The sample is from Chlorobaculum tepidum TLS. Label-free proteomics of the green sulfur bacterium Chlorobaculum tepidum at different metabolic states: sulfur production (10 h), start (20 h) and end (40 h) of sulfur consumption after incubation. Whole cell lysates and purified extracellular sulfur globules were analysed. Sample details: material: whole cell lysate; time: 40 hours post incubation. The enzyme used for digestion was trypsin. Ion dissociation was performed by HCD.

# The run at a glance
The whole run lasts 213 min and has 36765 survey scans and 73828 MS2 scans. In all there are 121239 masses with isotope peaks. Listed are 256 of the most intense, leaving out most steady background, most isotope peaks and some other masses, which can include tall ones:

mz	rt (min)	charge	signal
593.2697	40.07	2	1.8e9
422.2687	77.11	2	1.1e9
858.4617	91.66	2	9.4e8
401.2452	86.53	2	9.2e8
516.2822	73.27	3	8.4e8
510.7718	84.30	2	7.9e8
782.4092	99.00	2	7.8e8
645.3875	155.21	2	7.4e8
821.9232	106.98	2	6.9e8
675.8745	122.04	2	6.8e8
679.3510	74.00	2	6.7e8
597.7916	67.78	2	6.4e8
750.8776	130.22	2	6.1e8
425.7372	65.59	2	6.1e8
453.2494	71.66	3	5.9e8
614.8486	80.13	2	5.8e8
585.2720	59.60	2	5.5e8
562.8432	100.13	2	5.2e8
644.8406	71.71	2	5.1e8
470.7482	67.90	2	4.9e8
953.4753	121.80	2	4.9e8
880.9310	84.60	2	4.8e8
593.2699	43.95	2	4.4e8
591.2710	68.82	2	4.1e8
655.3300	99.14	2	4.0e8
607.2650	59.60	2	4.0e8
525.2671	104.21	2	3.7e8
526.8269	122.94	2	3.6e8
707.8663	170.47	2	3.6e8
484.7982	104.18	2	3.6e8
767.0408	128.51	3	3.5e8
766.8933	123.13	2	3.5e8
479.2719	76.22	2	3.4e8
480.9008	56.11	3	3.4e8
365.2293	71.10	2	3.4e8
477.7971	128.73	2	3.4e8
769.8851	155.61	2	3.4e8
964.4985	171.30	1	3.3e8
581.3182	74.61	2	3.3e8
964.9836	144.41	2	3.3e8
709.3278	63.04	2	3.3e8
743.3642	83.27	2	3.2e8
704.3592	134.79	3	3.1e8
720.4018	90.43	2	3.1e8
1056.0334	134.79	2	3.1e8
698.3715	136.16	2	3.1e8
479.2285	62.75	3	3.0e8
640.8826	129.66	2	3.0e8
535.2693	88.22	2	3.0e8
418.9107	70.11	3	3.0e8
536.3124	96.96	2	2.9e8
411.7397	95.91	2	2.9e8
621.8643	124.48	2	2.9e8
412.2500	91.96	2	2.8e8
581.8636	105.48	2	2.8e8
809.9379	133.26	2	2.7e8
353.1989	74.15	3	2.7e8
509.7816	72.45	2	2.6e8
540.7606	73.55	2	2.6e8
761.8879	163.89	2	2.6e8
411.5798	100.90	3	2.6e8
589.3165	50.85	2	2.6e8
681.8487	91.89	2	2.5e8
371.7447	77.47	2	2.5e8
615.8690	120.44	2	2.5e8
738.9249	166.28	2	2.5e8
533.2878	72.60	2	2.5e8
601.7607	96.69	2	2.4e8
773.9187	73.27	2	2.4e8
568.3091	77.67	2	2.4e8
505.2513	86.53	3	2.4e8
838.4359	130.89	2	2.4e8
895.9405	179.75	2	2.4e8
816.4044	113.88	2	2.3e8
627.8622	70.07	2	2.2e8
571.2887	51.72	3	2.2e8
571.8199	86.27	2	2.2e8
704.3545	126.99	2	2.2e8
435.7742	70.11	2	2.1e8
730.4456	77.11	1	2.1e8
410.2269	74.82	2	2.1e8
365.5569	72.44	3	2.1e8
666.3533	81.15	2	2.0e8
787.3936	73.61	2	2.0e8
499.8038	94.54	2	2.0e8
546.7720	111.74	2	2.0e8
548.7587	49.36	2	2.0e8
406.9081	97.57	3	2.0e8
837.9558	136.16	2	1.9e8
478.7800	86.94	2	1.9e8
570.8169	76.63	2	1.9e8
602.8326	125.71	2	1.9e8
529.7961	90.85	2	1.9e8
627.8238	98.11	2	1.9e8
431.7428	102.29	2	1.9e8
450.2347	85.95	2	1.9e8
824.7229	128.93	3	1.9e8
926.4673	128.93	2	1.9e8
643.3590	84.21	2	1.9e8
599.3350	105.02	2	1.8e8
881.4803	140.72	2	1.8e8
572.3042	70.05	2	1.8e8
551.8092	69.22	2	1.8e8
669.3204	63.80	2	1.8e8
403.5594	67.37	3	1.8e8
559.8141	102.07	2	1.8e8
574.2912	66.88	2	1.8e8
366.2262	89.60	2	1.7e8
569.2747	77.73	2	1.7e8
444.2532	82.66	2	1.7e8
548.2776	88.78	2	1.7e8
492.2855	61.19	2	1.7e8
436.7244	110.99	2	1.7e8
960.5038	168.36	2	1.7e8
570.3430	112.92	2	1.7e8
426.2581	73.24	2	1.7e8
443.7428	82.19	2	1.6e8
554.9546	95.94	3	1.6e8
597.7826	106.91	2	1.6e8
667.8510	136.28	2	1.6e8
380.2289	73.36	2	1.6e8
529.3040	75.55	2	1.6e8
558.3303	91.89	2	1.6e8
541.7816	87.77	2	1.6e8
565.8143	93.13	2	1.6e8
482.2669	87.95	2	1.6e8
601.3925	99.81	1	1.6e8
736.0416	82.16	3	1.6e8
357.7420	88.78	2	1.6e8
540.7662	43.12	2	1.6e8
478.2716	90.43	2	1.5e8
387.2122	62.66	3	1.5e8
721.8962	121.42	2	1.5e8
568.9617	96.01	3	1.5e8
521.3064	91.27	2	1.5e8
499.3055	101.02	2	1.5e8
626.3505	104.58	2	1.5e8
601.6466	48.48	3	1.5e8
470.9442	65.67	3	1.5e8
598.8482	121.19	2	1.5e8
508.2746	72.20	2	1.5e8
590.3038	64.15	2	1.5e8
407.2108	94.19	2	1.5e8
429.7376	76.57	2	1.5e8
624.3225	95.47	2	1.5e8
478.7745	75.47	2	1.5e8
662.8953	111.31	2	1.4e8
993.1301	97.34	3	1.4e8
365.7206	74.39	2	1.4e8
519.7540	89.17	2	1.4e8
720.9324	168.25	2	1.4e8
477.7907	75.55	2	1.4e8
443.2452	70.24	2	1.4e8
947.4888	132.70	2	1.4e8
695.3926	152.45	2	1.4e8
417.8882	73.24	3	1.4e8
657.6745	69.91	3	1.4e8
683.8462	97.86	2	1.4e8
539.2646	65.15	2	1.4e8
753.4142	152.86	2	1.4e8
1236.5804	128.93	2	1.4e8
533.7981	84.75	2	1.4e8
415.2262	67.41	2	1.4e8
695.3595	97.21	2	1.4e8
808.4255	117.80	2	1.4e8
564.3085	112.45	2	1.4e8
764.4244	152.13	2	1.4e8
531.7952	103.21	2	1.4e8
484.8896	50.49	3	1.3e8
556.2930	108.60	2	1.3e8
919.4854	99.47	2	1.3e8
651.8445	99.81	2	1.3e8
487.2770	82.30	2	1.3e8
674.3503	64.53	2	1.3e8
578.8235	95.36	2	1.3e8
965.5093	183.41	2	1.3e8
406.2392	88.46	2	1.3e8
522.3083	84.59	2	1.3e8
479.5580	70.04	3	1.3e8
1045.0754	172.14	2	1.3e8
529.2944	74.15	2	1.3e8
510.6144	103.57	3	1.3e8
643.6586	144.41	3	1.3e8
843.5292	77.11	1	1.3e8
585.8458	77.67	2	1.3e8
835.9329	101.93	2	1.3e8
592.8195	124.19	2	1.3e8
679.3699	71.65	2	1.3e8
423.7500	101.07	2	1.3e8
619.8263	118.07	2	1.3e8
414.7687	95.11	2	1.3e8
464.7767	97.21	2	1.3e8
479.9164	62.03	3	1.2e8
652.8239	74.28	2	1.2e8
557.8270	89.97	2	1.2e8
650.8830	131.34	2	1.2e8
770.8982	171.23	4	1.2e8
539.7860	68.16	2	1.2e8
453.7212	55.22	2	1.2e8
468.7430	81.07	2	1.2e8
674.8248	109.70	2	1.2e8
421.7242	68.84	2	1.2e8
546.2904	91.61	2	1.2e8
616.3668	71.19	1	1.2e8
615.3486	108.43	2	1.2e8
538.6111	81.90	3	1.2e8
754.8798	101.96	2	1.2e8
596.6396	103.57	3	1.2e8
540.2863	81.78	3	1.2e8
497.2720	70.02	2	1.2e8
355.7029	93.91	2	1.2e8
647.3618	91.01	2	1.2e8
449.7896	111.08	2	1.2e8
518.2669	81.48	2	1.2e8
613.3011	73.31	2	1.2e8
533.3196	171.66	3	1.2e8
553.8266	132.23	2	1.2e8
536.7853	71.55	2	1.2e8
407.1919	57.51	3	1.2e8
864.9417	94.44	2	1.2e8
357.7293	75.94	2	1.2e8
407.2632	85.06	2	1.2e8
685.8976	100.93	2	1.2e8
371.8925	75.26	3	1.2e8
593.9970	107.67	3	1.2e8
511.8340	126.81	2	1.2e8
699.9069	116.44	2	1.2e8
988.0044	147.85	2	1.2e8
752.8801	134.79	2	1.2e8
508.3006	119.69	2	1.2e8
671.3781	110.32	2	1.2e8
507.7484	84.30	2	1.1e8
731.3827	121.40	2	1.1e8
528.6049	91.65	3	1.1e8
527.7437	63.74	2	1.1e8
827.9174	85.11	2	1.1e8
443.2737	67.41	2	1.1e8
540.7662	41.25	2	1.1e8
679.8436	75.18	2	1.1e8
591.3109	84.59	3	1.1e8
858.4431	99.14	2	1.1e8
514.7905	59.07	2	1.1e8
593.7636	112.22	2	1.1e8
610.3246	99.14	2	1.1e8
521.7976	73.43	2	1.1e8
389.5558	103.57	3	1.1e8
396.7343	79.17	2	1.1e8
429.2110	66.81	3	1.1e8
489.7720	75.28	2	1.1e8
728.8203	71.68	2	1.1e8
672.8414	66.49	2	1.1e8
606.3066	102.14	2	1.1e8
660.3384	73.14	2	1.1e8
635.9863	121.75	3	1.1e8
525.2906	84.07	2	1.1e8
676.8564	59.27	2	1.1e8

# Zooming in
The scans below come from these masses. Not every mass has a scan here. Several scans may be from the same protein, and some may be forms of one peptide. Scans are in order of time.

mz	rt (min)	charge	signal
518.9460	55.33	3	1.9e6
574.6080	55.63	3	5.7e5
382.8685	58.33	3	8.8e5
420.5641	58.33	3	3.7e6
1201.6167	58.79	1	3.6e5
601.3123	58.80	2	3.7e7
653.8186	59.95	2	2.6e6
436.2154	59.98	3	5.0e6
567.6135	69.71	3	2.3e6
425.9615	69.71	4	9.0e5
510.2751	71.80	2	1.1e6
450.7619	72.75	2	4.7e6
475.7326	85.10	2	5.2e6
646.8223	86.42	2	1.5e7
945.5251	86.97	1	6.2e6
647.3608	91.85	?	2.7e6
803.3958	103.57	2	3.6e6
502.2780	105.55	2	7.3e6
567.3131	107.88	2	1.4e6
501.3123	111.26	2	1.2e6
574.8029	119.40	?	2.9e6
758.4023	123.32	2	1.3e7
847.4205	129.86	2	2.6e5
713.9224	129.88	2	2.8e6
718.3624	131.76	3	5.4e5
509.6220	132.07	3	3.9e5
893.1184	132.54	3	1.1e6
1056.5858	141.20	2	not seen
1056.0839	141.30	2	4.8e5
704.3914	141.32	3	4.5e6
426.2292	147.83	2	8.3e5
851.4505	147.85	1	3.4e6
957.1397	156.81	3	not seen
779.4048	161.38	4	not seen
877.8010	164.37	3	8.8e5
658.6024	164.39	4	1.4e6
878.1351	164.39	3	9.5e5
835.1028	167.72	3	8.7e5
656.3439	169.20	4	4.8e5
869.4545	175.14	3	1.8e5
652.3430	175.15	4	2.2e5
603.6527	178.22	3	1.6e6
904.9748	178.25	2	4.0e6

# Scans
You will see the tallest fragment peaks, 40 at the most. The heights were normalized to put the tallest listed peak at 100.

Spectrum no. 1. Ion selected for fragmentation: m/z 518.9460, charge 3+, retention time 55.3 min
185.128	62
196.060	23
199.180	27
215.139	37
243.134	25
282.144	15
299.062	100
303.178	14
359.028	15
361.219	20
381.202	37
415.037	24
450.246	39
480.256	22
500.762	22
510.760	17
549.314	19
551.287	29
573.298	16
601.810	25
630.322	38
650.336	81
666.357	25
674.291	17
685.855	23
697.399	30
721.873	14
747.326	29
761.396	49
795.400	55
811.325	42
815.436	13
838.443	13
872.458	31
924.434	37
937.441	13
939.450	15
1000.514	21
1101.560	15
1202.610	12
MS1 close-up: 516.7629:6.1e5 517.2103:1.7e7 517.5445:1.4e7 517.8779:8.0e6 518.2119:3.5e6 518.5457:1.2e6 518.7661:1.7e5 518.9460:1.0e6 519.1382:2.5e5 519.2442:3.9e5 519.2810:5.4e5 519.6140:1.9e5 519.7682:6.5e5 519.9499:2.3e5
Peptide call: IAAPTTGAGGKGPDVSR
Chance of being right: 99%
Runners-up: -
From: ATP-dependent protease ATPase subunit HslU (hslU, Q8KD63)
Peak annotations: 650.336 is y14²⁺, 185.128 is b2, 630.322 is y6, 872.458 is y9, 551.287 is y12²⁺, 601.810 is y13²⁺, 685.855 is y15²⁺, 500.762 is y11²⁺, 1000.514 is y11, 361.219 is y3, 573.298 is y5, 1101.560 is y12, 815.436 is y8, 1202.610 is y13

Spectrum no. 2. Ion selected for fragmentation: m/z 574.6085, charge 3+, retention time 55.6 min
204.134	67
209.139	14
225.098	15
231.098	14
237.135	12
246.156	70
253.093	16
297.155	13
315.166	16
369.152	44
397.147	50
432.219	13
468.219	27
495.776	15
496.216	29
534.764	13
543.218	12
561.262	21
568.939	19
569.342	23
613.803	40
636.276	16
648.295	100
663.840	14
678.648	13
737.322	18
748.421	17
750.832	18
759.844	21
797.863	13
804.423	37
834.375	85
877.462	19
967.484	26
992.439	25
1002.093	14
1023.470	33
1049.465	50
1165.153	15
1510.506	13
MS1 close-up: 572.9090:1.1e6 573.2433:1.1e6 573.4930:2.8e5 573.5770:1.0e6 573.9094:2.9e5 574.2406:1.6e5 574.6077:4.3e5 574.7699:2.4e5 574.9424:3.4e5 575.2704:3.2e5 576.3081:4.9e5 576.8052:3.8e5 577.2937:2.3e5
Peptide call: GSDHVSATYTLRDDGK
Chance of being right: 90%
Runners-up: -
From: Outer membrane lipoprotein Blc (blc, Q8KBG4)
Peak annotations: 204.134 is y2, 397.147 is b4, 369.152 is a4, 613.803 is y11²⁺, 804.423 is y7, 496.216 is b5, 468.219 is a5, 967.484 is y8, 759.844 is b14²⁺, 737.322 is b8-H2O, 750.832 is b14-H2O²⁺, 636.276 is b7-H2O, 534.764 is y9²⁺

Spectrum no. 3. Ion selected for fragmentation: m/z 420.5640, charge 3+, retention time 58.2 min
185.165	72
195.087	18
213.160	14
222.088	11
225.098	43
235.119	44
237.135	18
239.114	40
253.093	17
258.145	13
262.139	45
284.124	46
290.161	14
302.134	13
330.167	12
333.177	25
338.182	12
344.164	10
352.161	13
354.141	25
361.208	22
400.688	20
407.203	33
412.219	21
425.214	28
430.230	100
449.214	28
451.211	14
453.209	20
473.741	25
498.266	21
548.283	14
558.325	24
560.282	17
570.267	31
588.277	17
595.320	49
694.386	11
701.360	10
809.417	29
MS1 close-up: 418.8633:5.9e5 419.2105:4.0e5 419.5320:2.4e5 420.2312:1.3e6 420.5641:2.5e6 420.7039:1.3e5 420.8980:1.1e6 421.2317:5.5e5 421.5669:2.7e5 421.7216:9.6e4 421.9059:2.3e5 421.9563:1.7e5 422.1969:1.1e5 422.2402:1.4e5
Peptide call: LVTHDVPHVDK
Chance of being right: 99%
Runners-up: -
From: Polysulfide reductase, subunit B, putative (CT0495, Q8KF37)
Peak annotations: 185.165 is a2, 595.320 is y5, 262.139 is y2, 809.417 is y7, 449.214 is int. HDVP, 473.741 is y8²⁺, 354.141 is int. THD, 361.208 is y3, 498.266 is y4, 453.209 is int. VTHD, 548.283 is b5-H2O, 213.160 is b2, 352.161 is int. HDV, 694.386 is y6
Likely interfering peptide: HSLSYIKPGEK [z=3] - 225.098 is b2, 333.177 is y3, 338.182 is b3, 425.214 is b4, 430.230 is y4, 558.325 is y5, 588.277 is b5, 701.360 is b6

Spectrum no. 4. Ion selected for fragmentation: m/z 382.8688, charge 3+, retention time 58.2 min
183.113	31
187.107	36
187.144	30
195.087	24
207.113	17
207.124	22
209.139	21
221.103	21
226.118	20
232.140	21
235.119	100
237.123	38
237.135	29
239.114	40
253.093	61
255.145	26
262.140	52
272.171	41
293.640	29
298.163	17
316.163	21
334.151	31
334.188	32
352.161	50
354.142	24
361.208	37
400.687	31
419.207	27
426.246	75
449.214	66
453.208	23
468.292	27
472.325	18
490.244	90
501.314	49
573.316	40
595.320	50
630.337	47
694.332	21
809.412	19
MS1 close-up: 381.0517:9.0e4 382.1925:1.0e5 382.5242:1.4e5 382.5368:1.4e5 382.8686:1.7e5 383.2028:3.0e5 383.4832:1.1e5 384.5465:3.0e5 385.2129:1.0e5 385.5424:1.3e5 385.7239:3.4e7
Against scan 3, this peptide measures about 113.09 Da lighter. Shared peaks include that scan's y2, y3, y5 and y7.
Peptide call: VTHDVPHVDK
Chance of being right: 99%
Runners-up: -
From: Polysulfide reductase, subunit B, putative (CT0495, Q8KF37)
Peak annotations: 262.140 is y2, 595.320 is y5, 361.208 is y3, 183.113 is b2-H2O, 453.208 is b4, 316.163 is b6-H2O²⁺, 809.412 is y7, 298.163 is y5²⁺

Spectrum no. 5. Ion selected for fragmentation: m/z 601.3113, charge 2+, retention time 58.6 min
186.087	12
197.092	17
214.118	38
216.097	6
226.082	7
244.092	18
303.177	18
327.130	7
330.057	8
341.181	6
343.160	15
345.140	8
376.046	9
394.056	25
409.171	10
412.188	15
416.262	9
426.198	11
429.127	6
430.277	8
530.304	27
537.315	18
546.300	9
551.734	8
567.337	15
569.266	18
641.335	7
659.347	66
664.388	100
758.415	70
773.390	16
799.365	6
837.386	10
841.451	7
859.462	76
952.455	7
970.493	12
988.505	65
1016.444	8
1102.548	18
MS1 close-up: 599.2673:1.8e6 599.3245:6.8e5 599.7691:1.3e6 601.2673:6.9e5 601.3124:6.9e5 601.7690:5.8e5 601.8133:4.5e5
Peptide call: VNETVENIGAR
Chance of being right: 99%
Runners-up: -
From: ATP-dependent protease ATPase subunit HslU (hslU, Q8KD63)
Peak annotations: 859.462 is y8, 758.415 is y7, 659.347 is y6, 988.505 is y9, 214.118 is b2, 530.304 is y5, 1102.548 is y10, 244.092 is int. NE, 303.177 is y3, 197.092 is b2-NH3, 343.160 is b3, 970.493 is y9-H2O, 426.198 is b4-H2O, 416.262 is y4, 345.140 is int. NET, 841.451 is y8-H2O, 327.130 is int. NET-H2O, 226.082 is int. NE-H2O, 641.335 is y6-H2O, 216.097 is int. NE-CO

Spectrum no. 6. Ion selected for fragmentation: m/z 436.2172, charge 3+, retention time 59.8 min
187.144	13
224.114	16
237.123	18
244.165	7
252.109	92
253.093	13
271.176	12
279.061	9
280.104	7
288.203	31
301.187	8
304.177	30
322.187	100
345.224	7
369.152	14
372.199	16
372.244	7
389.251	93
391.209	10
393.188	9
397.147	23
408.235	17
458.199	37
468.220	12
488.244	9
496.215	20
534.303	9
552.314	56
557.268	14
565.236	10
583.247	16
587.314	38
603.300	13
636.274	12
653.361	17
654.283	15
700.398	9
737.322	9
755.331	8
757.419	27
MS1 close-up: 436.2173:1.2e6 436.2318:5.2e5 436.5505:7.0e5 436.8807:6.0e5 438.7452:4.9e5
Compared with scan 2, this peptide measures about 415.17 Da lighter. Recurring here: scan 2's b4 and b5. Shifted by that mass: scan 2's y7 to 389.251 (y3 here), y8 to 552.314 (y4 here).
Peptide call: GSDHVSATYTLR
Chance of being right: 99%
Runners-up: -
From: Outer membrane lipoprotein Blc (blc, Q8KBG4)
Peak annotations: 389.251 is y3, 552.314 is y4, 288.203 is y2, 397.147 is b4, 496.215 is b5, 653.361 is y5, 583.247 is b6, 654.283 is b7, 369.152 is a4, 468.220 is a5, 636.274 is b7-H2O, 271.176 is y2-NH3, 565.236 is b6-H2O, 534.303 is y4-H2O, 737.322 is b8-H2O, 755.331 is b8

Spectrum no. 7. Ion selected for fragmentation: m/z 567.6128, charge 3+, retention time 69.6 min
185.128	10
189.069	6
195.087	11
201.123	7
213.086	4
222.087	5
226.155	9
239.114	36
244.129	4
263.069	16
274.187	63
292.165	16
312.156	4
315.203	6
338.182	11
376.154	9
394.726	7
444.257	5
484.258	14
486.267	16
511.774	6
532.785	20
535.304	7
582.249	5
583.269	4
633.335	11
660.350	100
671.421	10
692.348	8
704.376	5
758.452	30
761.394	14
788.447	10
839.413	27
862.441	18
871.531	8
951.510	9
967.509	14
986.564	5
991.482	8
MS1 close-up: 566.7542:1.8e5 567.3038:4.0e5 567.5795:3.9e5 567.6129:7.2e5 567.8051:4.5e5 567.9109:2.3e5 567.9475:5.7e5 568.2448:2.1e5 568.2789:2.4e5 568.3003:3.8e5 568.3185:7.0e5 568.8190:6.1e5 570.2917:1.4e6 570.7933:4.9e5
Peptide call: THVEDKETGAFPDVR
Chance of being right: 99%
Runners-up: -
From: Polysulfide reductase, subunit B, putative (CT0495, Q8KF37)
Peak annotations: 274.187 is y2, 239.114 is b2, 862.441 is y8, 486.267 is y4, 761.394 is y7, 338.182 is b3, 633.335 is y5, 991.482 is y9, 704.376 is y6, 582.249 is b5, 312.156 is int. PDV
Likely interfering peptide: M(ox)DLSSLRPAK [z=2] - 263.069 is b2, 315.203 is y3, 376.154 is b3, 671.421 is y6, 758.452 is y7, 871.531 is y8, 986.564 is y9

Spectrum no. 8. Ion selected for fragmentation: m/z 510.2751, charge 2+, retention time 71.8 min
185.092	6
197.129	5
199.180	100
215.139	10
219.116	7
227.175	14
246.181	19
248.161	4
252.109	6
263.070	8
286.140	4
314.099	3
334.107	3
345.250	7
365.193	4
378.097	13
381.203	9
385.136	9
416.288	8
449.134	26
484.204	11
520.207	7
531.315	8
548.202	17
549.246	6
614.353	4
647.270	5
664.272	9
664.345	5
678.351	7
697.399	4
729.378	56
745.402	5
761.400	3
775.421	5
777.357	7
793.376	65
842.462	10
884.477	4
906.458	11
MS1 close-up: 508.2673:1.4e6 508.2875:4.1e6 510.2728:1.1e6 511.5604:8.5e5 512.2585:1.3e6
Peptide call: LIDM(ox)DAVVK
Chance of being right: 99%
Runners-up: -
From: ATP-dependent protease ATPase subunit HslU (hslU, Q8KD63)
Peak annotations: 199.180 is a2, 793.376 is y7, 729.378 is y7-CH4SO, 449.134 is int. DM(ox)DA, 246.181 is y2, 227.175 is b2, 378.097 is int. DM(ox)D, 906.458 is y8, 842.462 is y8-CH4SO, 263.070 is int. DM(ox), 416.288 is y4, 531.315 is y5, 678.351 is y6, 345.250 is y3, 286.140 is int. DAV, 614.353 is y6-CH4SO, 334.107 is int. M(ox)DA

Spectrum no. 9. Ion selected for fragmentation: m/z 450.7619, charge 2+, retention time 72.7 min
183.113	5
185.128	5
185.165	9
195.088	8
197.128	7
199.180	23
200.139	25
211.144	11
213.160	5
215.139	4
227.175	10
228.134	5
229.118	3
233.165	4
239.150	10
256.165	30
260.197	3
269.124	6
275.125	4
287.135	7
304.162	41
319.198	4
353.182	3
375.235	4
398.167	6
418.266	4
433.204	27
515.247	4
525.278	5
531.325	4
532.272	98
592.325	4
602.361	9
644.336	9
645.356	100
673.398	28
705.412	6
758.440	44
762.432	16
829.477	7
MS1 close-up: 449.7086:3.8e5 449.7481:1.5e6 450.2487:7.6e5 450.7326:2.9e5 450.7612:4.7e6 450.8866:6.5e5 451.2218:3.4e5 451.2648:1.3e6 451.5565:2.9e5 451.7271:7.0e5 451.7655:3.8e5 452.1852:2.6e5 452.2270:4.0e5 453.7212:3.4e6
Peptide call: AALLVEER
Chance of being right: 99%
Runners-up: -
From: ATP-dependent protease ATPase subunit HslU (hslU, Q8KD63)
Peak annotations: 645.356 is y5, 532.272 is y4, 758.440 is y6, 304.162 is y2, 256.165 is b3, 433.204 is y3, 199.180 is int. LL-CO, 227.175 is int. LL, 185.165 is int. LV-CO, 287.135 is y2-NH3, 829.477 is y7, 213.160 is int. LV, 185.128 is int. AL, 515.247 is y4-NH3, 229.118 is int. VE

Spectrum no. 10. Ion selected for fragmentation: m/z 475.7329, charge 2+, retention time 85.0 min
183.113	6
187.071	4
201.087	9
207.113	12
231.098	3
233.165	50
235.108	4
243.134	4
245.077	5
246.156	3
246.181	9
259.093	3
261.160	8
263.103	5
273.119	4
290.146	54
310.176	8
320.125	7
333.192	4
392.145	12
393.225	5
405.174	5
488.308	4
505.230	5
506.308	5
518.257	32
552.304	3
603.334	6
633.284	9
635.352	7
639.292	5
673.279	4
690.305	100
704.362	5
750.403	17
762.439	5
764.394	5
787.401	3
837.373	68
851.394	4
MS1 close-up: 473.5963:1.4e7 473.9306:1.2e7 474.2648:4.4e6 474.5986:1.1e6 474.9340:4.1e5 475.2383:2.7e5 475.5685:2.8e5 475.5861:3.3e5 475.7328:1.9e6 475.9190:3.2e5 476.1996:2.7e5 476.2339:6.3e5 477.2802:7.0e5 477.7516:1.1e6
Peptide call: IFGDLDDR
Chance of being right: 99%
Runners-up: -
From: Polysulfide reductase, subunit B, putative (CT0495, Q8KF37)
Peak annotations: 690.305 is y6, 837.373 is y7, 290.146 is y2, 233.165 is a2, 518.257 is y4, 633.284 is y5, 261.160 is b2, 320.125 is int. FGD, 405.174 is y3, 273.119 is y2-NH3, 673.279 is y6-NH3

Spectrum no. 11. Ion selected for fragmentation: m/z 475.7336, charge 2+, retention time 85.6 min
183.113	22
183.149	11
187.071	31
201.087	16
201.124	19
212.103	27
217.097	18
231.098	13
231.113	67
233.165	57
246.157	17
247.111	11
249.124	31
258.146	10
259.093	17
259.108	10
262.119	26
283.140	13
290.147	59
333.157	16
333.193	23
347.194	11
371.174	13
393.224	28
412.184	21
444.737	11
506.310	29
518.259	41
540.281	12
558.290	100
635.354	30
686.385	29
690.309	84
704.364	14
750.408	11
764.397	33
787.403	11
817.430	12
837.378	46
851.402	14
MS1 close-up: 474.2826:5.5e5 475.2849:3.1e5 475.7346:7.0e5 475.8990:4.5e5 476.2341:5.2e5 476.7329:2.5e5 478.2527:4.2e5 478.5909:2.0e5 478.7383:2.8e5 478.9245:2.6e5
Same precursor as scan 10. The peaks in common include that scan's y2, y4, y6 and y7.
Peptide call: IFGDLDDR
Chance of being right: 90%
Runners-up: -
From: Polysulfide reductase, subunit B, putative (CT0495, Q8KF37)
Peak annotations: 690.309 is y6, 290.147 is y2, 233.165 is a2, 837.378 is y7, 518.259 is y4

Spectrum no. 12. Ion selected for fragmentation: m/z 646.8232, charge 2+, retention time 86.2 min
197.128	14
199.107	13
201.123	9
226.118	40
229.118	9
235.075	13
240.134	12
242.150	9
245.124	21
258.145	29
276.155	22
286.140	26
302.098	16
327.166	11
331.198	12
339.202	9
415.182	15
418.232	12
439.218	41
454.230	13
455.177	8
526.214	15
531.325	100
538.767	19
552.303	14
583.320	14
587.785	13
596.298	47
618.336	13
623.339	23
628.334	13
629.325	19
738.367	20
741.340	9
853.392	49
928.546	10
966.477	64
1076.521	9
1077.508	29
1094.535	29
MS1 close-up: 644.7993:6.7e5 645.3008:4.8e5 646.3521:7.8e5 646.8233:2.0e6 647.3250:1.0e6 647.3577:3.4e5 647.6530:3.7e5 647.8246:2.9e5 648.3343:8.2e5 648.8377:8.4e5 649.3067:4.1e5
Peptide call: TPQIDDALYEK
Chance of being right: 99%
Runners-up: -
From: Outer membrane lipoprotein Blc (blc, Q8KBG4)
Peak annotations: 966.477 is y8, 853.392 is y7, 596.298 is y10²⁺, 439.218 is y3, 226.118 is int. PQ, 258.145 is y2-H2O, 1094.535 is y9, 1077.508 is y9-NH3, 623.339 is y5, 276.155 is y2, 738.367 is y6, 538.767 is y9-H2O²⁺, 302.098 is int. DDA, 415.182 is int. IDDA, 552.303 is y4, 199.107 is b2, 454.230 is int. PQID, 587.785 is y10-NH3²⁺, 327.166 is b3, 741.340 is b7, 229.118 is int. ID, 242.150 is int. QI, 1076.521 is y9-H2O, 339.202 is int. PQI, 201.123 is int. ID-CO

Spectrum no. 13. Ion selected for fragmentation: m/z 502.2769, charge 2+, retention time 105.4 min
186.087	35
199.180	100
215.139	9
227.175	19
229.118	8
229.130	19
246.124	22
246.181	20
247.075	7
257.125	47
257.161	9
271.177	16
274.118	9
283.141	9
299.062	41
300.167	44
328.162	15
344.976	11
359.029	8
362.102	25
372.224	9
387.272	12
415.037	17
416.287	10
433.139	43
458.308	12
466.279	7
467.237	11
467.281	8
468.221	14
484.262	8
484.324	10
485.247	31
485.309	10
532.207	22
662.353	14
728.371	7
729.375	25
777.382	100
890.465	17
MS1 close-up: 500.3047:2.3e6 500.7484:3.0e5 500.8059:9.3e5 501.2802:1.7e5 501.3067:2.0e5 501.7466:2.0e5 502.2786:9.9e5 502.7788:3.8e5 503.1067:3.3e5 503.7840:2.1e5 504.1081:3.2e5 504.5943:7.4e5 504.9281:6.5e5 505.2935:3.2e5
Compared with scan 8, the neutral mass is about 16.00 Da lighter. Shared peaks include that scan's b2, y2 and y4. Shifted by that mass: that scan's y6 to 662.353, y7 to 777.382, y8 to 890.465.
Peptide call: LIDMDAVVK
Chance of being right: 99%
Runners-up: -
From: ATP-dependent protease ATPase subunit HslU (hslU, Q8KD63)
Peak annotations: 777.382 is y7, 199.180 is a2, 433.139 is int. DMDA, 362.102 is int. DMD, 246.181 is y2, 227.175 is b2, 890.465 is y8, 662.353 is y6, 416.287 is y4

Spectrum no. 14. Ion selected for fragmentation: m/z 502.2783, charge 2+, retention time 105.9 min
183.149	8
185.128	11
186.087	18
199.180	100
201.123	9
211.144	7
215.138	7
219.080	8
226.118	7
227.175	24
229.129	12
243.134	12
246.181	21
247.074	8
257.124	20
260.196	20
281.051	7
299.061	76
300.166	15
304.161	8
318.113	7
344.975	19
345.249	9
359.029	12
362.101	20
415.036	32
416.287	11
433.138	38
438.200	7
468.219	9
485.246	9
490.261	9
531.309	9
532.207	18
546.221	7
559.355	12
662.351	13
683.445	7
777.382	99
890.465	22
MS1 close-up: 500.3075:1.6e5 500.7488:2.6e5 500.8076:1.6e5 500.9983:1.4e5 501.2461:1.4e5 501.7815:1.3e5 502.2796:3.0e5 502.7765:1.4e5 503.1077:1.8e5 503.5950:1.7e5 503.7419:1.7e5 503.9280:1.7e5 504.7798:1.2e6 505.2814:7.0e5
Same precursor as scan 13. Recurring here: scan 13's b2, y2, y4, y6, y7 and y8.
Peptide call: LIDMDAVVK
Chance of being right: 99%
Runners-up: -
From: ATP-dependent protease ATPase subunit HslU (hslU, Q8KD63)
Peak annotations: 199.180 is a2, 777.382 is y7, 433.138 is int. DMDA, 227.175 is b2, 890.465 is y8, 246.181 is y2, 362.101 is int. DMD, 662.351 is y6, 416.287 is y4, 531.309 is y5, 345.249 is y3, 219.080 is int. DM-CO, 247.074 is int. DM, 318.113 is int. MDA

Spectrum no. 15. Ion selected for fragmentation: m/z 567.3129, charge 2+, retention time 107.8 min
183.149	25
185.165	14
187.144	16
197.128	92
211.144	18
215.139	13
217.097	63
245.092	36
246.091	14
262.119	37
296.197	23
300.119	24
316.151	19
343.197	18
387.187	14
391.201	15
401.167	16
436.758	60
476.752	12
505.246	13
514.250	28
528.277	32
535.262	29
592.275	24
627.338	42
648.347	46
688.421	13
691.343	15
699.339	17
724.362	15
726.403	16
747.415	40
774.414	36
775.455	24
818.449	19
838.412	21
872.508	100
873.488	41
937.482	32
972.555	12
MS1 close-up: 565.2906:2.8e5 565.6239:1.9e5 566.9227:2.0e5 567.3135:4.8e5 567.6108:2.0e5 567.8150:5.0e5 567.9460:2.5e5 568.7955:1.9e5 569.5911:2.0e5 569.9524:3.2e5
Peptide call: FNPSDTLLVK
Chance of being right: 90%
Runners-up: -
From: tRNA-2-methylthio-N(6)-dimethylallyladenosine synthase (miaB, Q8KB05)
Peak annotations: 872.508 is y8, 436.758 is y8²⁺, 627.338 is int. PSDTLL, 262.119 is b2, 245.092 is b2-NH3, 514.250 is int. PSDTL, 775.455 is y7, 300.119 is int. PSD, 401.167 is int. PSDT, 688.421 is y6

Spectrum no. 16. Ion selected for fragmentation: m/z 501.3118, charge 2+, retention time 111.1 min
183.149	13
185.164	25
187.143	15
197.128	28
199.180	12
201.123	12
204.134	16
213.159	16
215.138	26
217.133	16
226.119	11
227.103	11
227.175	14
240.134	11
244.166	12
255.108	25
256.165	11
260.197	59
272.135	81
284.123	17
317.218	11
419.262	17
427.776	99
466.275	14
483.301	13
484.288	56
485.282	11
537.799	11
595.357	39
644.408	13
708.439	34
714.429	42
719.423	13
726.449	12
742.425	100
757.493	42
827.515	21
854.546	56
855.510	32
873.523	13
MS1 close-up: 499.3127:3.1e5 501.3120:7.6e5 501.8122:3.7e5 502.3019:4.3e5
Peptide call: FPIRVELK
Chance of being right: 99%
Runners-up: -
From: ATP-dependent protease ATPase subunit HslU (hslU, Q8KD63)
Peak annotations: 742.425 is b6, 427.776 is y7²⁺, 260.197 is y2, 854.546 is y7, 757.493 is y6, 714.429 is a6, 595.357 is int. PIRVE, 708.439 is int. PIRVEL, 855.510 is b7, 827.515 is a7, 419.262 is y7-NH3²⁺, 217.133 is a2, 644.408 is y5

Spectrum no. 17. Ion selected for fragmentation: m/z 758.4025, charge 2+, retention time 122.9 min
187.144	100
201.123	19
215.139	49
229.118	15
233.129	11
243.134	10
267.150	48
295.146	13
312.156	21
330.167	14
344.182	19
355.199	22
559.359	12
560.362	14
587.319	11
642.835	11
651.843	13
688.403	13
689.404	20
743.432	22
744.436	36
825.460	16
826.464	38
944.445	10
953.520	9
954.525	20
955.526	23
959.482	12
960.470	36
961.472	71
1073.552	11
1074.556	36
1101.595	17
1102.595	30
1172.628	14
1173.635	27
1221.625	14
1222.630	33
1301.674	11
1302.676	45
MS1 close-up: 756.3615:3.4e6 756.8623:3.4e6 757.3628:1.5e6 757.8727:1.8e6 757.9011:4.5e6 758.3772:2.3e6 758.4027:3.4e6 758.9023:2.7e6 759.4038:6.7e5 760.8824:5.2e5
Peptide call: EVTLLGQNVNSWR
Chance of being right: 80%
Runners-up: TIEAFQHELASIR selected as M+1, probability 10%
The fragments do not clearly separate these candidates.
From: tRNA-2-methylthio-N(6)-dimethylallyladenosine synthase (miaB, Q8KB05), if the peptide is right
Peak annotations for the leading candidate: 960.470 is y8, 955.526 is b9 iso1, 312.156 is b3-H2O, 954.525 is b9, 201.123 is a2, 229.118 is b2, 330.167 is b3, 1073.552 is y9

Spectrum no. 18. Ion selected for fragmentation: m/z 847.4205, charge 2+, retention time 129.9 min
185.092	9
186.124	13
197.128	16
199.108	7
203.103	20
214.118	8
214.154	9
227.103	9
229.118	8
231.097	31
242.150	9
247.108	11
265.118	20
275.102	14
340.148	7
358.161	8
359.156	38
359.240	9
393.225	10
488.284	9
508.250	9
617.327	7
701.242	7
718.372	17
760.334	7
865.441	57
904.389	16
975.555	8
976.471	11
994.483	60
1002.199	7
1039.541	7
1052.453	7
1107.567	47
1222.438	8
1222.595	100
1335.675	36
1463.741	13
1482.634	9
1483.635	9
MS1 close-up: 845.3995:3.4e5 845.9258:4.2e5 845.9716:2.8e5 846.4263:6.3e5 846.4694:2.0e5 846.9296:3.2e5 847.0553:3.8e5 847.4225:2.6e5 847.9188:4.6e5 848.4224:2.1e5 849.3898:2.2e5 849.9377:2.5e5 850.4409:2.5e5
Peptide call: TEQIDLEFTEEAIR
Chance of being right: 99%
Runners-up: -
From: ATP-dependent protease ATPase subunit HslU (hslU, Q8KD63)
Peak annotations: 1222.595 is y10, 994.483 is y8, 865.441 is y7, 1107.567 is y9, 359.156 is b3, 1335.675 is y11, 231.097 is b2, 203.103 is a2, 718.372 is y6, 1463.741 is y12, 976.471 is b8, 242.150 is int. QI, 359.240 is y3, 214.154 is int. QI-CO, 488.284 is y4, 358.161 is int. DLE, 229.118 is int. ID, 340.148 is int. DLE-H2O, 617.327 is y5

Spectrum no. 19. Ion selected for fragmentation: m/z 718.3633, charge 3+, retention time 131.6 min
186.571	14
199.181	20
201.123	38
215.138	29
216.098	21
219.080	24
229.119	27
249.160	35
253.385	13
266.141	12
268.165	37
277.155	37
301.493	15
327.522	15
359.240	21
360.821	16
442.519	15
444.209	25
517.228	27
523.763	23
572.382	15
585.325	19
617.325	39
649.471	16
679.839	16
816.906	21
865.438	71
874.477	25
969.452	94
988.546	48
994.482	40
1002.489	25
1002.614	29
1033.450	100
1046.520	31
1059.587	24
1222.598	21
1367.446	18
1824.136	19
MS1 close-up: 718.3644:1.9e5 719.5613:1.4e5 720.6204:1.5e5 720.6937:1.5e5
Relative to scan 18, this peptide measures about 459.24 Da heavier. The peaks in common include that scan's y3, y5, y7, y8 and y10.
Peptide call: AM(ox)LKTEQIDLEFTEEAIR
Chance of being right: 90%
Runners-up: -
From: ATP-dependent protease ATPase subunit HslU (hslU, Q8KD63)
Peak annotations: 865.438 is y7, 994.482 is y8, 617.325 is y5, 268.165 is b3-CH4SO, 1046.520 is b9, 219.080 is b2, 523.763 is b9²⁺, 359.240 is y3, 1222.598 is y10

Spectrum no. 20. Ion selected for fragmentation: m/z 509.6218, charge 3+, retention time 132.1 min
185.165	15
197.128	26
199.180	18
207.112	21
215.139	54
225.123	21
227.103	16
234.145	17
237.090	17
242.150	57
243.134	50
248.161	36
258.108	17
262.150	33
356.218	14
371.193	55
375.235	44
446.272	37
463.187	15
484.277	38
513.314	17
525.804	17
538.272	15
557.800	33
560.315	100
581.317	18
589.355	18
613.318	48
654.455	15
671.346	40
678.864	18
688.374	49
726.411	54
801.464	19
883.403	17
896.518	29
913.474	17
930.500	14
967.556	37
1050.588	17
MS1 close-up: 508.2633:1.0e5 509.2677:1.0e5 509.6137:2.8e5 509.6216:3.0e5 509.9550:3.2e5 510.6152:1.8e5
Peptide call: LQEIIELQNAISR
Chance of being right: 99%
Runners-up: -
From: tRNA-2-methylthio-N(6)-dimethylallyladenosine synthase (miaB, Q8KB05)
Peak annotations: 560.315 is y5, 242.150 is b2, 371.193 is b3, 215.139 is int. EI-CO, 243.134 is int. EI, 688.374 is y6, 375.235 is y3, 671.346 is y6-NH3, 484.277 is b4, 446.272 is y4, 967.556 is b8, 262.150 is y2, 225.123 is b2-NH3, 801.464 is y7, 913.474 is y8-NH3, 258.108 is int. QE, 356.218 is int. EII, 930.500 is y8

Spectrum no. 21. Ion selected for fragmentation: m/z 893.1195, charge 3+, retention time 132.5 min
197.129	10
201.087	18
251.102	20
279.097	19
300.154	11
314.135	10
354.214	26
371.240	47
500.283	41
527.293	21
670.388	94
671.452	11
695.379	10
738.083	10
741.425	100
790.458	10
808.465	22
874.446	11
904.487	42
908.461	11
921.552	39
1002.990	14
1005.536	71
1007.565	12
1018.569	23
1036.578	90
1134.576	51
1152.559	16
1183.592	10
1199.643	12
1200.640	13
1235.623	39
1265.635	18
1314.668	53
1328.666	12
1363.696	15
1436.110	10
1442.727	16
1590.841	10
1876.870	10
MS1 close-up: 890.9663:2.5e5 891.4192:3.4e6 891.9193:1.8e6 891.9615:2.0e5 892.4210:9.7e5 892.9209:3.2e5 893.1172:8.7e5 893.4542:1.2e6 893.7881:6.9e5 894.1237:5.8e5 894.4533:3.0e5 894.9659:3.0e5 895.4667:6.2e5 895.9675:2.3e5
Peptide call: EAVARPALLDYDQTETYAGIEPVR
Chance of being right: 99%
Runners-up: -
From: tRNA-2-methylthio-N(6)-dimethylallyladenosine synthase (miaB, Q8KB05)
Peak annotations: 741.425 is y7, 670.388 is y6, 1036.578 is b10, 1005.536 is y9, 1314.668 is b12, 1134.576 is y10, 371.240 is y3, 904.487 is y8, 500.283 is y4, 921.552 is b9, 1235.623 is y11, 354.214 is y3-NH3, 1018.569 is b10-H2O, 808.465 is b8, 527.293 is b5, 251.102 is int. DY-CO, 279.097 is int. DY, 201.087 is b2, 1442.727 is b13, 1363.696 is y12, 1200.640 is b11 iso1, 1199.643 is b11, 300.154 is b3, 790.458 is b8-H2O, 197.129 is int. PV, 695.379 is b7

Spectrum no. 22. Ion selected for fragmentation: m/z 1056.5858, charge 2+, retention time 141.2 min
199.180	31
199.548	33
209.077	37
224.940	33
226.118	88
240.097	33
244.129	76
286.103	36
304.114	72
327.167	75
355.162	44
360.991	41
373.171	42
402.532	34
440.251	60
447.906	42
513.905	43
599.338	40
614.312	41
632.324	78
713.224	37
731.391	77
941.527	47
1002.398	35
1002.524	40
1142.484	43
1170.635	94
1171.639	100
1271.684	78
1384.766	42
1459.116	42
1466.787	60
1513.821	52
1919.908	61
Peptide call: LIDKEQLTPTQIVEQLDK selected as M+1
Chance of being right: 90%
Runners-up: -
From: ATP-dependent protease ATPase subunit HslU (hslU, Q8KD63)
Peak annotations: 1171.639 is y10 iso1, 1170.635 is y10, 632.324 is y5, 1271.684 is y11, 731.391 is y6, 244.129 is y2-H2O, 327.167 is int. PTQ, 440.251 is int. QLTP, 941.527 is b8, 355.162 is int. DKE-H2O, 1384.766 is y12, 373.171 is int. DKE, 614.312 is y5-H2O, 599.338 is b5, 199.180 is a2

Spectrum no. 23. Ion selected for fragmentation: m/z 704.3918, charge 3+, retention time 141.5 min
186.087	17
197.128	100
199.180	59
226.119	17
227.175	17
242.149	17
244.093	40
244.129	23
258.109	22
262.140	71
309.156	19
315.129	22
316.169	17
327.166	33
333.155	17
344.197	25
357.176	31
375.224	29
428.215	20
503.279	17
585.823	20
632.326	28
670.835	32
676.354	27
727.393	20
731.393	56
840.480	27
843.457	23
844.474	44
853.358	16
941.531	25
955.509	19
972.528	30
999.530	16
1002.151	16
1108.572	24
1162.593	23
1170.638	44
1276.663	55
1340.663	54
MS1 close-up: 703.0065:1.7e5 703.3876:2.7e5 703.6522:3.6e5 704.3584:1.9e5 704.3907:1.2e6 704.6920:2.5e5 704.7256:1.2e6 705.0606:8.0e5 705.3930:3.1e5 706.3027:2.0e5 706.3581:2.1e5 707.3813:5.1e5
Peptide call: LIDKEQLTPTQIVEQLDK
Chance of being right: 99%
Runners-up: -
From: ATP-dependent protease ATPase subunit HslU (hslU, Q8KD63)
Peak annotations: 262.140 is y2, 199.180 is a2, 731.393 is y6, 844.474 is y7, 1170.638 is y10, 327.166 is int. PTQ, 357.176 is int. VEQ, 972.528 is y8, 375.224 is y3, 632.326 is y5, 840.480 is b7, 941.531 is b8, 244.129 is y2-H2O, 258.109 is int. EQ, 727.393 is b6, 428.215 is int. TPTQ, 585.823 is y10²⁺, 955.509 is y8-NH3, 309.156 is int. PTQ-H2O, 242.149 is int. QL, 227.175 is b2, 503.279 is y4, 999.530 is y17²⁺

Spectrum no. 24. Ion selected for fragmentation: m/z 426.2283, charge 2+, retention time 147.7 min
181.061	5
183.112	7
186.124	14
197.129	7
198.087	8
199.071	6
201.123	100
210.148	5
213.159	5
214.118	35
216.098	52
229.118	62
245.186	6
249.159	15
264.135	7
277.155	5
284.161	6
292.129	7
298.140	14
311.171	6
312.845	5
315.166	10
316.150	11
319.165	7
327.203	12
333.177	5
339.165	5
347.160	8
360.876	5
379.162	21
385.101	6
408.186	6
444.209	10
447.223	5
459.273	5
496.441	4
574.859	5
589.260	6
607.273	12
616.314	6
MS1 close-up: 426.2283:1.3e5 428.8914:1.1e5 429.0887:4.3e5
Peptide call: DLSQYIL
Chance of being right: 95%
Runners-up: -
From: ATP-dependent protease ATPase subunit HslU (hslU, Q8KD63)
Peak annotations: 201.123 is a2, 229.118 is b2, 216.098 is int. SQ, 379.162 is int. SQY, 249.159 is int. YI-CO, 298.140 is b3-H2O, 607.273 is b5, 316.150 is b3, 444.209 is b4, 198.087 is int. SQ-H2O, 264.135 is int. QY-CO, 292.129 is int. QY, 245.186 is y2, 589.260 is b5-H2O, 277.155 is int. YI

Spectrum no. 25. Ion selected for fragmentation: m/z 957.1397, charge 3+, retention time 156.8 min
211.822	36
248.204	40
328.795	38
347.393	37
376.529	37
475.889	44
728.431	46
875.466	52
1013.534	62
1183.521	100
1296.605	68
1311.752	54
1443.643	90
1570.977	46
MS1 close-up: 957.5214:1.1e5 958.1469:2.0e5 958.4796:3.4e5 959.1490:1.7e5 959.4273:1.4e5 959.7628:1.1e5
Peptide call: (pyro)-QNVSEELRDEIM(ox)PNNIIM(ox)IGPTGVGK
Chance of being right: 60%
Runners-up: something unlisted, probability 40%
From: ATP-dependent protease ATPase subunit HslU (hslU, Q8KD63), if the peptide is right
Peak annotations: 1183.521 is b10, 1443.643 is b12, 1296.605 is b11, 875.466 is y9, 728.431 is y8

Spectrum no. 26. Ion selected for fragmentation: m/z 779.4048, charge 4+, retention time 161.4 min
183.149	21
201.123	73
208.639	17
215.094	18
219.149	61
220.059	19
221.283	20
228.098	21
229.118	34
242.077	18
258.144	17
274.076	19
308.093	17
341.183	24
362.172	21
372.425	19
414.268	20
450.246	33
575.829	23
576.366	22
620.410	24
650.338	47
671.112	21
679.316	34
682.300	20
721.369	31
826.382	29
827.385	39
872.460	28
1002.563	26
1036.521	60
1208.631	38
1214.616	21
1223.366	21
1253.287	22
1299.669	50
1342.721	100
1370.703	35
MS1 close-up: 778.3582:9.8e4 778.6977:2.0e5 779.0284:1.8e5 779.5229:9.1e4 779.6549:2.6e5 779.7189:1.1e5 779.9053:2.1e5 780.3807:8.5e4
Peptide call: VEDSGIVFIDEIDKIAAPTTGAGGKGPDVSR
Chance of being right: 60%
Runners-up: something unlisted, probability 40%
From: ATP-dependent protease ATPase subunit HslU (hslU, Q8KD63), if the peptide is right
Peak annotations: 1342.721 is y27²⁺, 201.123 is a2, 1299.669 is y14, 650.338 is y14²⁺, 1370.703 is y15, 229.118 is b2, 721.369 is y16²⁺, 872.460 is y9, 341.183 is int. AAPT, 258.144 is int. SGI

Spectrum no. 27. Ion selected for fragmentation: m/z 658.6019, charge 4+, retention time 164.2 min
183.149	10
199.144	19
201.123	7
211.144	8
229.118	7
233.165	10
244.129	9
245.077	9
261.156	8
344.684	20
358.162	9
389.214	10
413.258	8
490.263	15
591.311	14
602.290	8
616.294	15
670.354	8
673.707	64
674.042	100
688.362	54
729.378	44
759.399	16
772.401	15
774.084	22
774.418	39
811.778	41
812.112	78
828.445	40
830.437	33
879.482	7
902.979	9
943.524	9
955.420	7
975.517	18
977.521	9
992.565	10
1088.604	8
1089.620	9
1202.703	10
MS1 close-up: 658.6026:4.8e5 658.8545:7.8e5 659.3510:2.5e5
Peptide call: KVEDSGIVFIDEIDKIAAPTTGAGGK
Chance of being right: 99%
Runners-up: -
From: ATP-dependent protease ATPase subunit HslU (hslU, Q8KD63)
Peak annotations: 688.362 is y8, 729.378 is b7, 828.445 is b8, 830.437 is y10, 344.684 is y8²⁺, 975.517 is b9, 759.399 is y9, 616.294 is b6, 490.263 is y6, 772.401 is y16²⁺, 591.311 is y7, 389.214 is y5, 358.162 is int. IDE, 245.077 is int. ED, 244.129 is y3-NH3, 943.524 is y11, 211.144 is b2-NH3, 1088.604 is b10, 670.354 is y8-H2O, 261.156 is y3, 229.118 is int. VE, 201.123 is int. VE-CO

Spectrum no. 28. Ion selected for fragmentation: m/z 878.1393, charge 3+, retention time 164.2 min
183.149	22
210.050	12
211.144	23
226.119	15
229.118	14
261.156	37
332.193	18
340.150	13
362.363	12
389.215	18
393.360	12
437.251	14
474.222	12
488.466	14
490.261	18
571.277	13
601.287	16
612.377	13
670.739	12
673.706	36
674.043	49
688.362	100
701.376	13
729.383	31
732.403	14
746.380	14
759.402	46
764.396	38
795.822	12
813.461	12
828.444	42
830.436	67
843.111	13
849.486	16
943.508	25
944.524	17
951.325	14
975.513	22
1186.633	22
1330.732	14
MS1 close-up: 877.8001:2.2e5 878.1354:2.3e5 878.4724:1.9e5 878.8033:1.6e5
Peptide call: KVEDSGIVFIDEIDKIAAPTTGAGGK selected as M+1
Chance of being right: 90%
Runners-up: -
From: ATP-dependent protease ATPase subunit HslU (hslU, Q8KD63)
Peak annotations: 688.362 is y8, 830.436 is y10, 759.402 is y9, 828.444 is b8, 261.156 is y3, 729.383 is b7, 211.144 is b2-NH3, 975.513 is b9, 1186.633 is y13, 389.215 is y5, 490.261 is y6, 332.193 is y4, 229.118 is int. VE

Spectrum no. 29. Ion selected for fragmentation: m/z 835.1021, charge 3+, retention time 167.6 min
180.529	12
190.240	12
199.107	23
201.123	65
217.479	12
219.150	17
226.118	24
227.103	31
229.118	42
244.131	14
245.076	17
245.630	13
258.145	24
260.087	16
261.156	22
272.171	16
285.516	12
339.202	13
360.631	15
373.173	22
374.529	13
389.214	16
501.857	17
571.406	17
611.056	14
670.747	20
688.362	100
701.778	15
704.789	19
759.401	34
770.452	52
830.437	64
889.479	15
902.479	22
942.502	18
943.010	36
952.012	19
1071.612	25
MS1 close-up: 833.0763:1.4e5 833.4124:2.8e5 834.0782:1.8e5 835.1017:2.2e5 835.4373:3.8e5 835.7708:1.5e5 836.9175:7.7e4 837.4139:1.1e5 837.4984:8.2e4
Compared with scan 27, the neutral mass is about 128.09 Da lighter. Recurring here: scan 27's y3, y5, y8, y9 and y10.
Peptide call: VEDSGIVFIDEIDKIAAPTTGAGGK
Chance of being right: 90%
Runners-up: -
From: ATP-dependent protease ATPase subunit HslU (hslU, Q8KD63)
Peak annotations: 688.362 is y8, 201.123 is a2, 830.437 is y10, 229.118 is b2, 943.010 is y19-H2O²⁺, 759.401 is y9, 1071.612 is y12, 258.145 is int. SGI, 199.107 is int. PT, 261.156 is y3, 373.173 is int. DSGI, 902.479 is y18²⁺, 952.012 is y19²⁺, 942.502 is b9-H2O, 245.076 is int. ED, 389.214 is y5, 260.087 is int. DSG, 244.131 is y3-NH3

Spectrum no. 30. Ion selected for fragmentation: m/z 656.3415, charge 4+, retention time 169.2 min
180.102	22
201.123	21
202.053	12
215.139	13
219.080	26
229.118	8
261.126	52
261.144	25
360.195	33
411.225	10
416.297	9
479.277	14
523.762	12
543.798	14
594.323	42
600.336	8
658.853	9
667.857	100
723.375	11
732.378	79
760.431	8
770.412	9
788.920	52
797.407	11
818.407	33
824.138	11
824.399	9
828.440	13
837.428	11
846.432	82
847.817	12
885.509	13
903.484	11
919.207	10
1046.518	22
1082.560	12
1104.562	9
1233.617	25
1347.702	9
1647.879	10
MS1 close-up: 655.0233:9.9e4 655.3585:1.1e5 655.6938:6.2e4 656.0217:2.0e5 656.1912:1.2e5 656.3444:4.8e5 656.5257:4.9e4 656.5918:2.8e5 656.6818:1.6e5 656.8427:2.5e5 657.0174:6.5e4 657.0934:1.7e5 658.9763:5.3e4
Relative to scan 19, this peptide measures about 469.27 Da heavier. Shared peaks include that scan's b2, b9 and b9²⁺.
Peptide call: AM(ox)LKTEQIDLEFTEEAIREIAR
Chance of being right: 90%
Runners-up: -
From: ATP-dependent protease ATPase subunit HslU (hslU, Q8KD63)
Peak annotations: 667.857 is y11²⁺, 846.432 is y14²⁺, 732.378 is y12²⁺, 261.126 is int. M(ox)L, 788.920 is y13²⁺, 594.323 is y10²⁺, 818.407 is b7, 219.080 is b2, 1046.518 is b9, 201.123 is int. ID-CO, 543.798 is y9²⁺, 479.277 is y8²⁺, 523.762 is b9²⁺, 723.375 is y12-H2O²⁺, 837.428 is y14-H2O²⁺, 658.853 is y11-H2O²⁺, 824.399 is b14-H2O²⁺, 229.118 is int. ID

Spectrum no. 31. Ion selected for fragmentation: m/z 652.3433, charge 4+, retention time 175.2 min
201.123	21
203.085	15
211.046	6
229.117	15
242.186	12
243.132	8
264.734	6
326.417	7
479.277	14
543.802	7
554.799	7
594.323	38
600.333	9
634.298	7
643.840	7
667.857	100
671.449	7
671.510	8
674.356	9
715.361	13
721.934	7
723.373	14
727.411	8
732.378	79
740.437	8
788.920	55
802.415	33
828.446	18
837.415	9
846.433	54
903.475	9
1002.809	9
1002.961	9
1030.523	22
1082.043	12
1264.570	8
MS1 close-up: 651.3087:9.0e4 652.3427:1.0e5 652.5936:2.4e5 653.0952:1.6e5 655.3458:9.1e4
Relative to scan 30, the neutral mass is about 15.99 Da lighter. Shared peaks include that scan's y8²⁺, y9²⁺, y10²⁺, y11²⁺, y12²⁺, y13²⁺ and y14²⁺. Moved by the same mass: scan 30's b2 to 203.085, b7 to 802.415, b9 to 1030.523.
Peptide call: AMLKTEQIDLEFTEEAIREIAR
Chance of being right: 99%
Runners-up: -
From: ATP-dependent protease ATPase subunit HslU (hslU, Q8KD63)
Peak annotations: 667.857 is y11²⁺, 732.378 is y12²⁺, 788.920 is y13²⁺, 846.433 is y14²⁺, 594.323 is y10²⁺, 802.415 is b7, 1030.523 is b9, 201.123 is int. ID-CO, 203.085 is b2, 229.117 is int. ID, 479.277 is y8²⁺, 723.373 is y12-H2O²⁺, 1082.043 is y18²⁺, 242.186 is int. LK, 674.356 is b6, 740.437 is y6-NH3, 243.132 is int. LE, 543.802 is y9²⁺

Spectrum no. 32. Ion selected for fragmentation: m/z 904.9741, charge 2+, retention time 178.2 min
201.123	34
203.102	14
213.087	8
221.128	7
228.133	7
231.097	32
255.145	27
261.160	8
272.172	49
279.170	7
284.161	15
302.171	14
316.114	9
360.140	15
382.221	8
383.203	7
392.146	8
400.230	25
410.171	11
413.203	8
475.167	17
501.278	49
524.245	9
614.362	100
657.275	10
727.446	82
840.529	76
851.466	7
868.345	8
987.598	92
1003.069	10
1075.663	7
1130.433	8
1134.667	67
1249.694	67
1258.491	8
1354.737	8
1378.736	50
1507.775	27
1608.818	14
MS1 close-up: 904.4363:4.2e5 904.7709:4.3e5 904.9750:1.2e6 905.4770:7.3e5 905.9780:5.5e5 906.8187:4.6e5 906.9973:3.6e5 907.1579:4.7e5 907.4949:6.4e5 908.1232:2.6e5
Peptide call: SLTEEDFFLILTQPR
Chance of being right: 99%
Runners-up: -
From: ATP-dependent protease ATPase subunit HslU (hslU, Q8KD63)
Peak annotations: 614.362 is y5, 987.598 is y8, 727.446 is y6, 840.529 is y7, 1249.694 is y10, 1134.667 is y9, 1378.736 is y11, 272.172 is y2, 501.278 is y4, 201.123 is b2, 231.097 is int. TE, 255.145 is y2-NH3, 1507.775 is y12, 400.230 is y3, 475.167 is int. TEED, 284.161 is b3-H2O, 360.140 is int. TEE, 1608.818 is y13, 203.102 is int. TE-CO, 302.171 is b3, 410.171 is int. DFF, 657.275 is b6-H2O, 413.203 is b4-H2O, 261.160 is int. FL, 213.087 is int. TE-H2O, 392.146 is int. EDF, 382.221 is y3-H2O, 383.203 is y3-NH3

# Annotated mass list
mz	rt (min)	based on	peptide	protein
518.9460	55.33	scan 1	IAAPTTGAGGKGPDVSR	hslU
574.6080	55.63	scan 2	GSDHVSATYTLRDDGK	blc
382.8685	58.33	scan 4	VTHDVPHVDK	Polysulfide reductase, subunit B, putative (Q8KF37)
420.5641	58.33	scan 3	LVTHDVPHVDK	Polysulfide reductase, subunit B, putative (Q8KF37)
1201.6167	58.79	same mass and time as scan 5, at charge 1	VNETVENIGAR	hslU
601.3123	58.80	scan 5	VNETVENIGAR	hslU
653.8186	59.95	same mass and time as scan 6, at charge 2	GSDHVSATYTLR	blc
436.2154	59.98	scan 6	GSDHVSATYTLR	blc
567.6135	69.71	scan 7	THVEDKETGAFPDVR	Polysulfide reductase, subunit B, putative (Q8KF37)
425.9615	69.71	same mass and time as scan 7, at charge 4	THVEDKETGAFPDVR	Polysulfide reductase, subunit B, putative (Q8KF37)
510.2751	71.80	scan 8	LIDM(ox)DAVVK	hslU
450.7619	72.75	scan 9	AALLVEER	hslU
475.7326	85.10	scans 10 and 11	IFGDLDDR	Polysulfide reductase, subunit B, putative (Q8KF37)
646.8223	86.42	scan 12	TPQIDDALYEK	blc
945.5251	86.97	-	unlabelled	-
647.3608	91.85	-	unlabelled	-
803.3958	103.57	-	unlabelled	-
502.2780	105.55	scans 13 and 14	LIDMDAVVK	hslU
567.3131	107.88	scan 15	FNPSDTLLVK	miaB
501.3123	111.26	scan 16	FPIRVELK	hslU
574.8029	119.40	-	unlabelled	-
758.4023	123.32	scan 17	EVTLLGQNVNSWR (uncertain)	miaB, if the peptide is right
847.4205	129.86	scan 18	TEQIDLEFTEEAIR	hslU
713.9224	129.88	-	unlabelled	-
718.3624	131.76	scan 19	AM(ox)LKTEQIDLEFTEEAIR	hslU
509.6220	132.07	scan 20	LQEIIELQNAISR	miaB
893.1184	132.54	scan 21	EAVARPALLDYDQTETYAGIEPVR	miaB
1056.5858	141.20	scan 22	LIDKEQLTPTQIVEQLDK selected as M+1	hslU
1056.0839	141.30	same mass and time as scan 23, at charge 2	LIDKEQLTPTQIVEQLDK	hslU
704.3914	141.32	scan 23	LIDKEQLTPTQIVEQLDK	hslU
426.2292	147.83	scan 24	DLSQYIL	hslU
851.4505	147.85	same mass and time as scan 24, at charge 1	DLSQYIL	hslU
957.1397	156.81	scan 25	(pyro)-QNVSEELRDEIM(ox)PNNIIM(ox)IGPTGVGK (uncertain)	hslU, if the peptide is right
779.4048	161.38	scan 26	VEDSGIVFIDEIDKIAAPTTGAGGKGPDVSR (uncertain)	hslU, if the peptide is right
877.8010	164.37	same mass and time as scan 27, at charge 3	KVEDSGIVFIDEIDKIAAPTTGAGGK	hslU
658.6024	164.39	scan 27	KVEDSGIVFIDEIDKIAAPTTGAGGK	hslU
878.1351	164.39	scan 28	KVEDSGIVFIDEIDKIAAPTTGAGGK selected as M+1	hslU
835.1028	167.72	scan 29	VEDSGIVFIDEIDKIAAPTTGAGGK	hslU
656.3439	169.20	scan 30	AM(ox)LKTEQIDLEFTEEAIREIAR	hslU
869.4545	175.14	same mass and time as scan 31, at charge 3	AMLKTEQIDLEFTEEAIREIAR	hslU
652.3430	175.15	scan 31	AMLKTEQIDLEFTEEAIREIAR	hslU
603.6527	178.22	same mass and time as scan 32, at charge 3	SLTEEDFFLILTQPR	hslU
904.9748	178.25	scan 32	SLTEEDFFLILTQPR	hslU

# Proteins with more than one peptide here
- Scans 1, 5, 8, 9, 13, 14, 16, 18, 19, 22, 23, 24, 27, 28, 29, 30, 31 and 32: 13 peptides of ATP-dependent protease ATPase subunit HslU (hslU, Q8KD63). These scans cover residues 14-31, 139-146, 273-281, 286-317, 369-391, 400-421, 426-436 and 485-491 of its 491 residues. Scans 25 and 26 may belong here too.
- Scans 2, 6 and 12: 3 peptides of Outer membrane lipoprotein Blc (blc, Q8KBG4). These scans cover residues 53-68 and 142-152 of its 172 residues.
- Scans 3, 4, 7, 10 and 11: 4 peptides of Polysulfide reductase, subunit B, putative (CT0495, Q8KF37). These scans cover residues 38-52, 125-135 and 161-168 of its 199 residues.
- Scans 15, 20 and 21: 3 peptides of tRNA-2-methylthio-N(6)-dimethylallyladenosine synthase (miaB, Q8KB05). These scans cover residues 126-149, 366-378 and 421-430 of its 444 residues. Scan 17 may belong here too.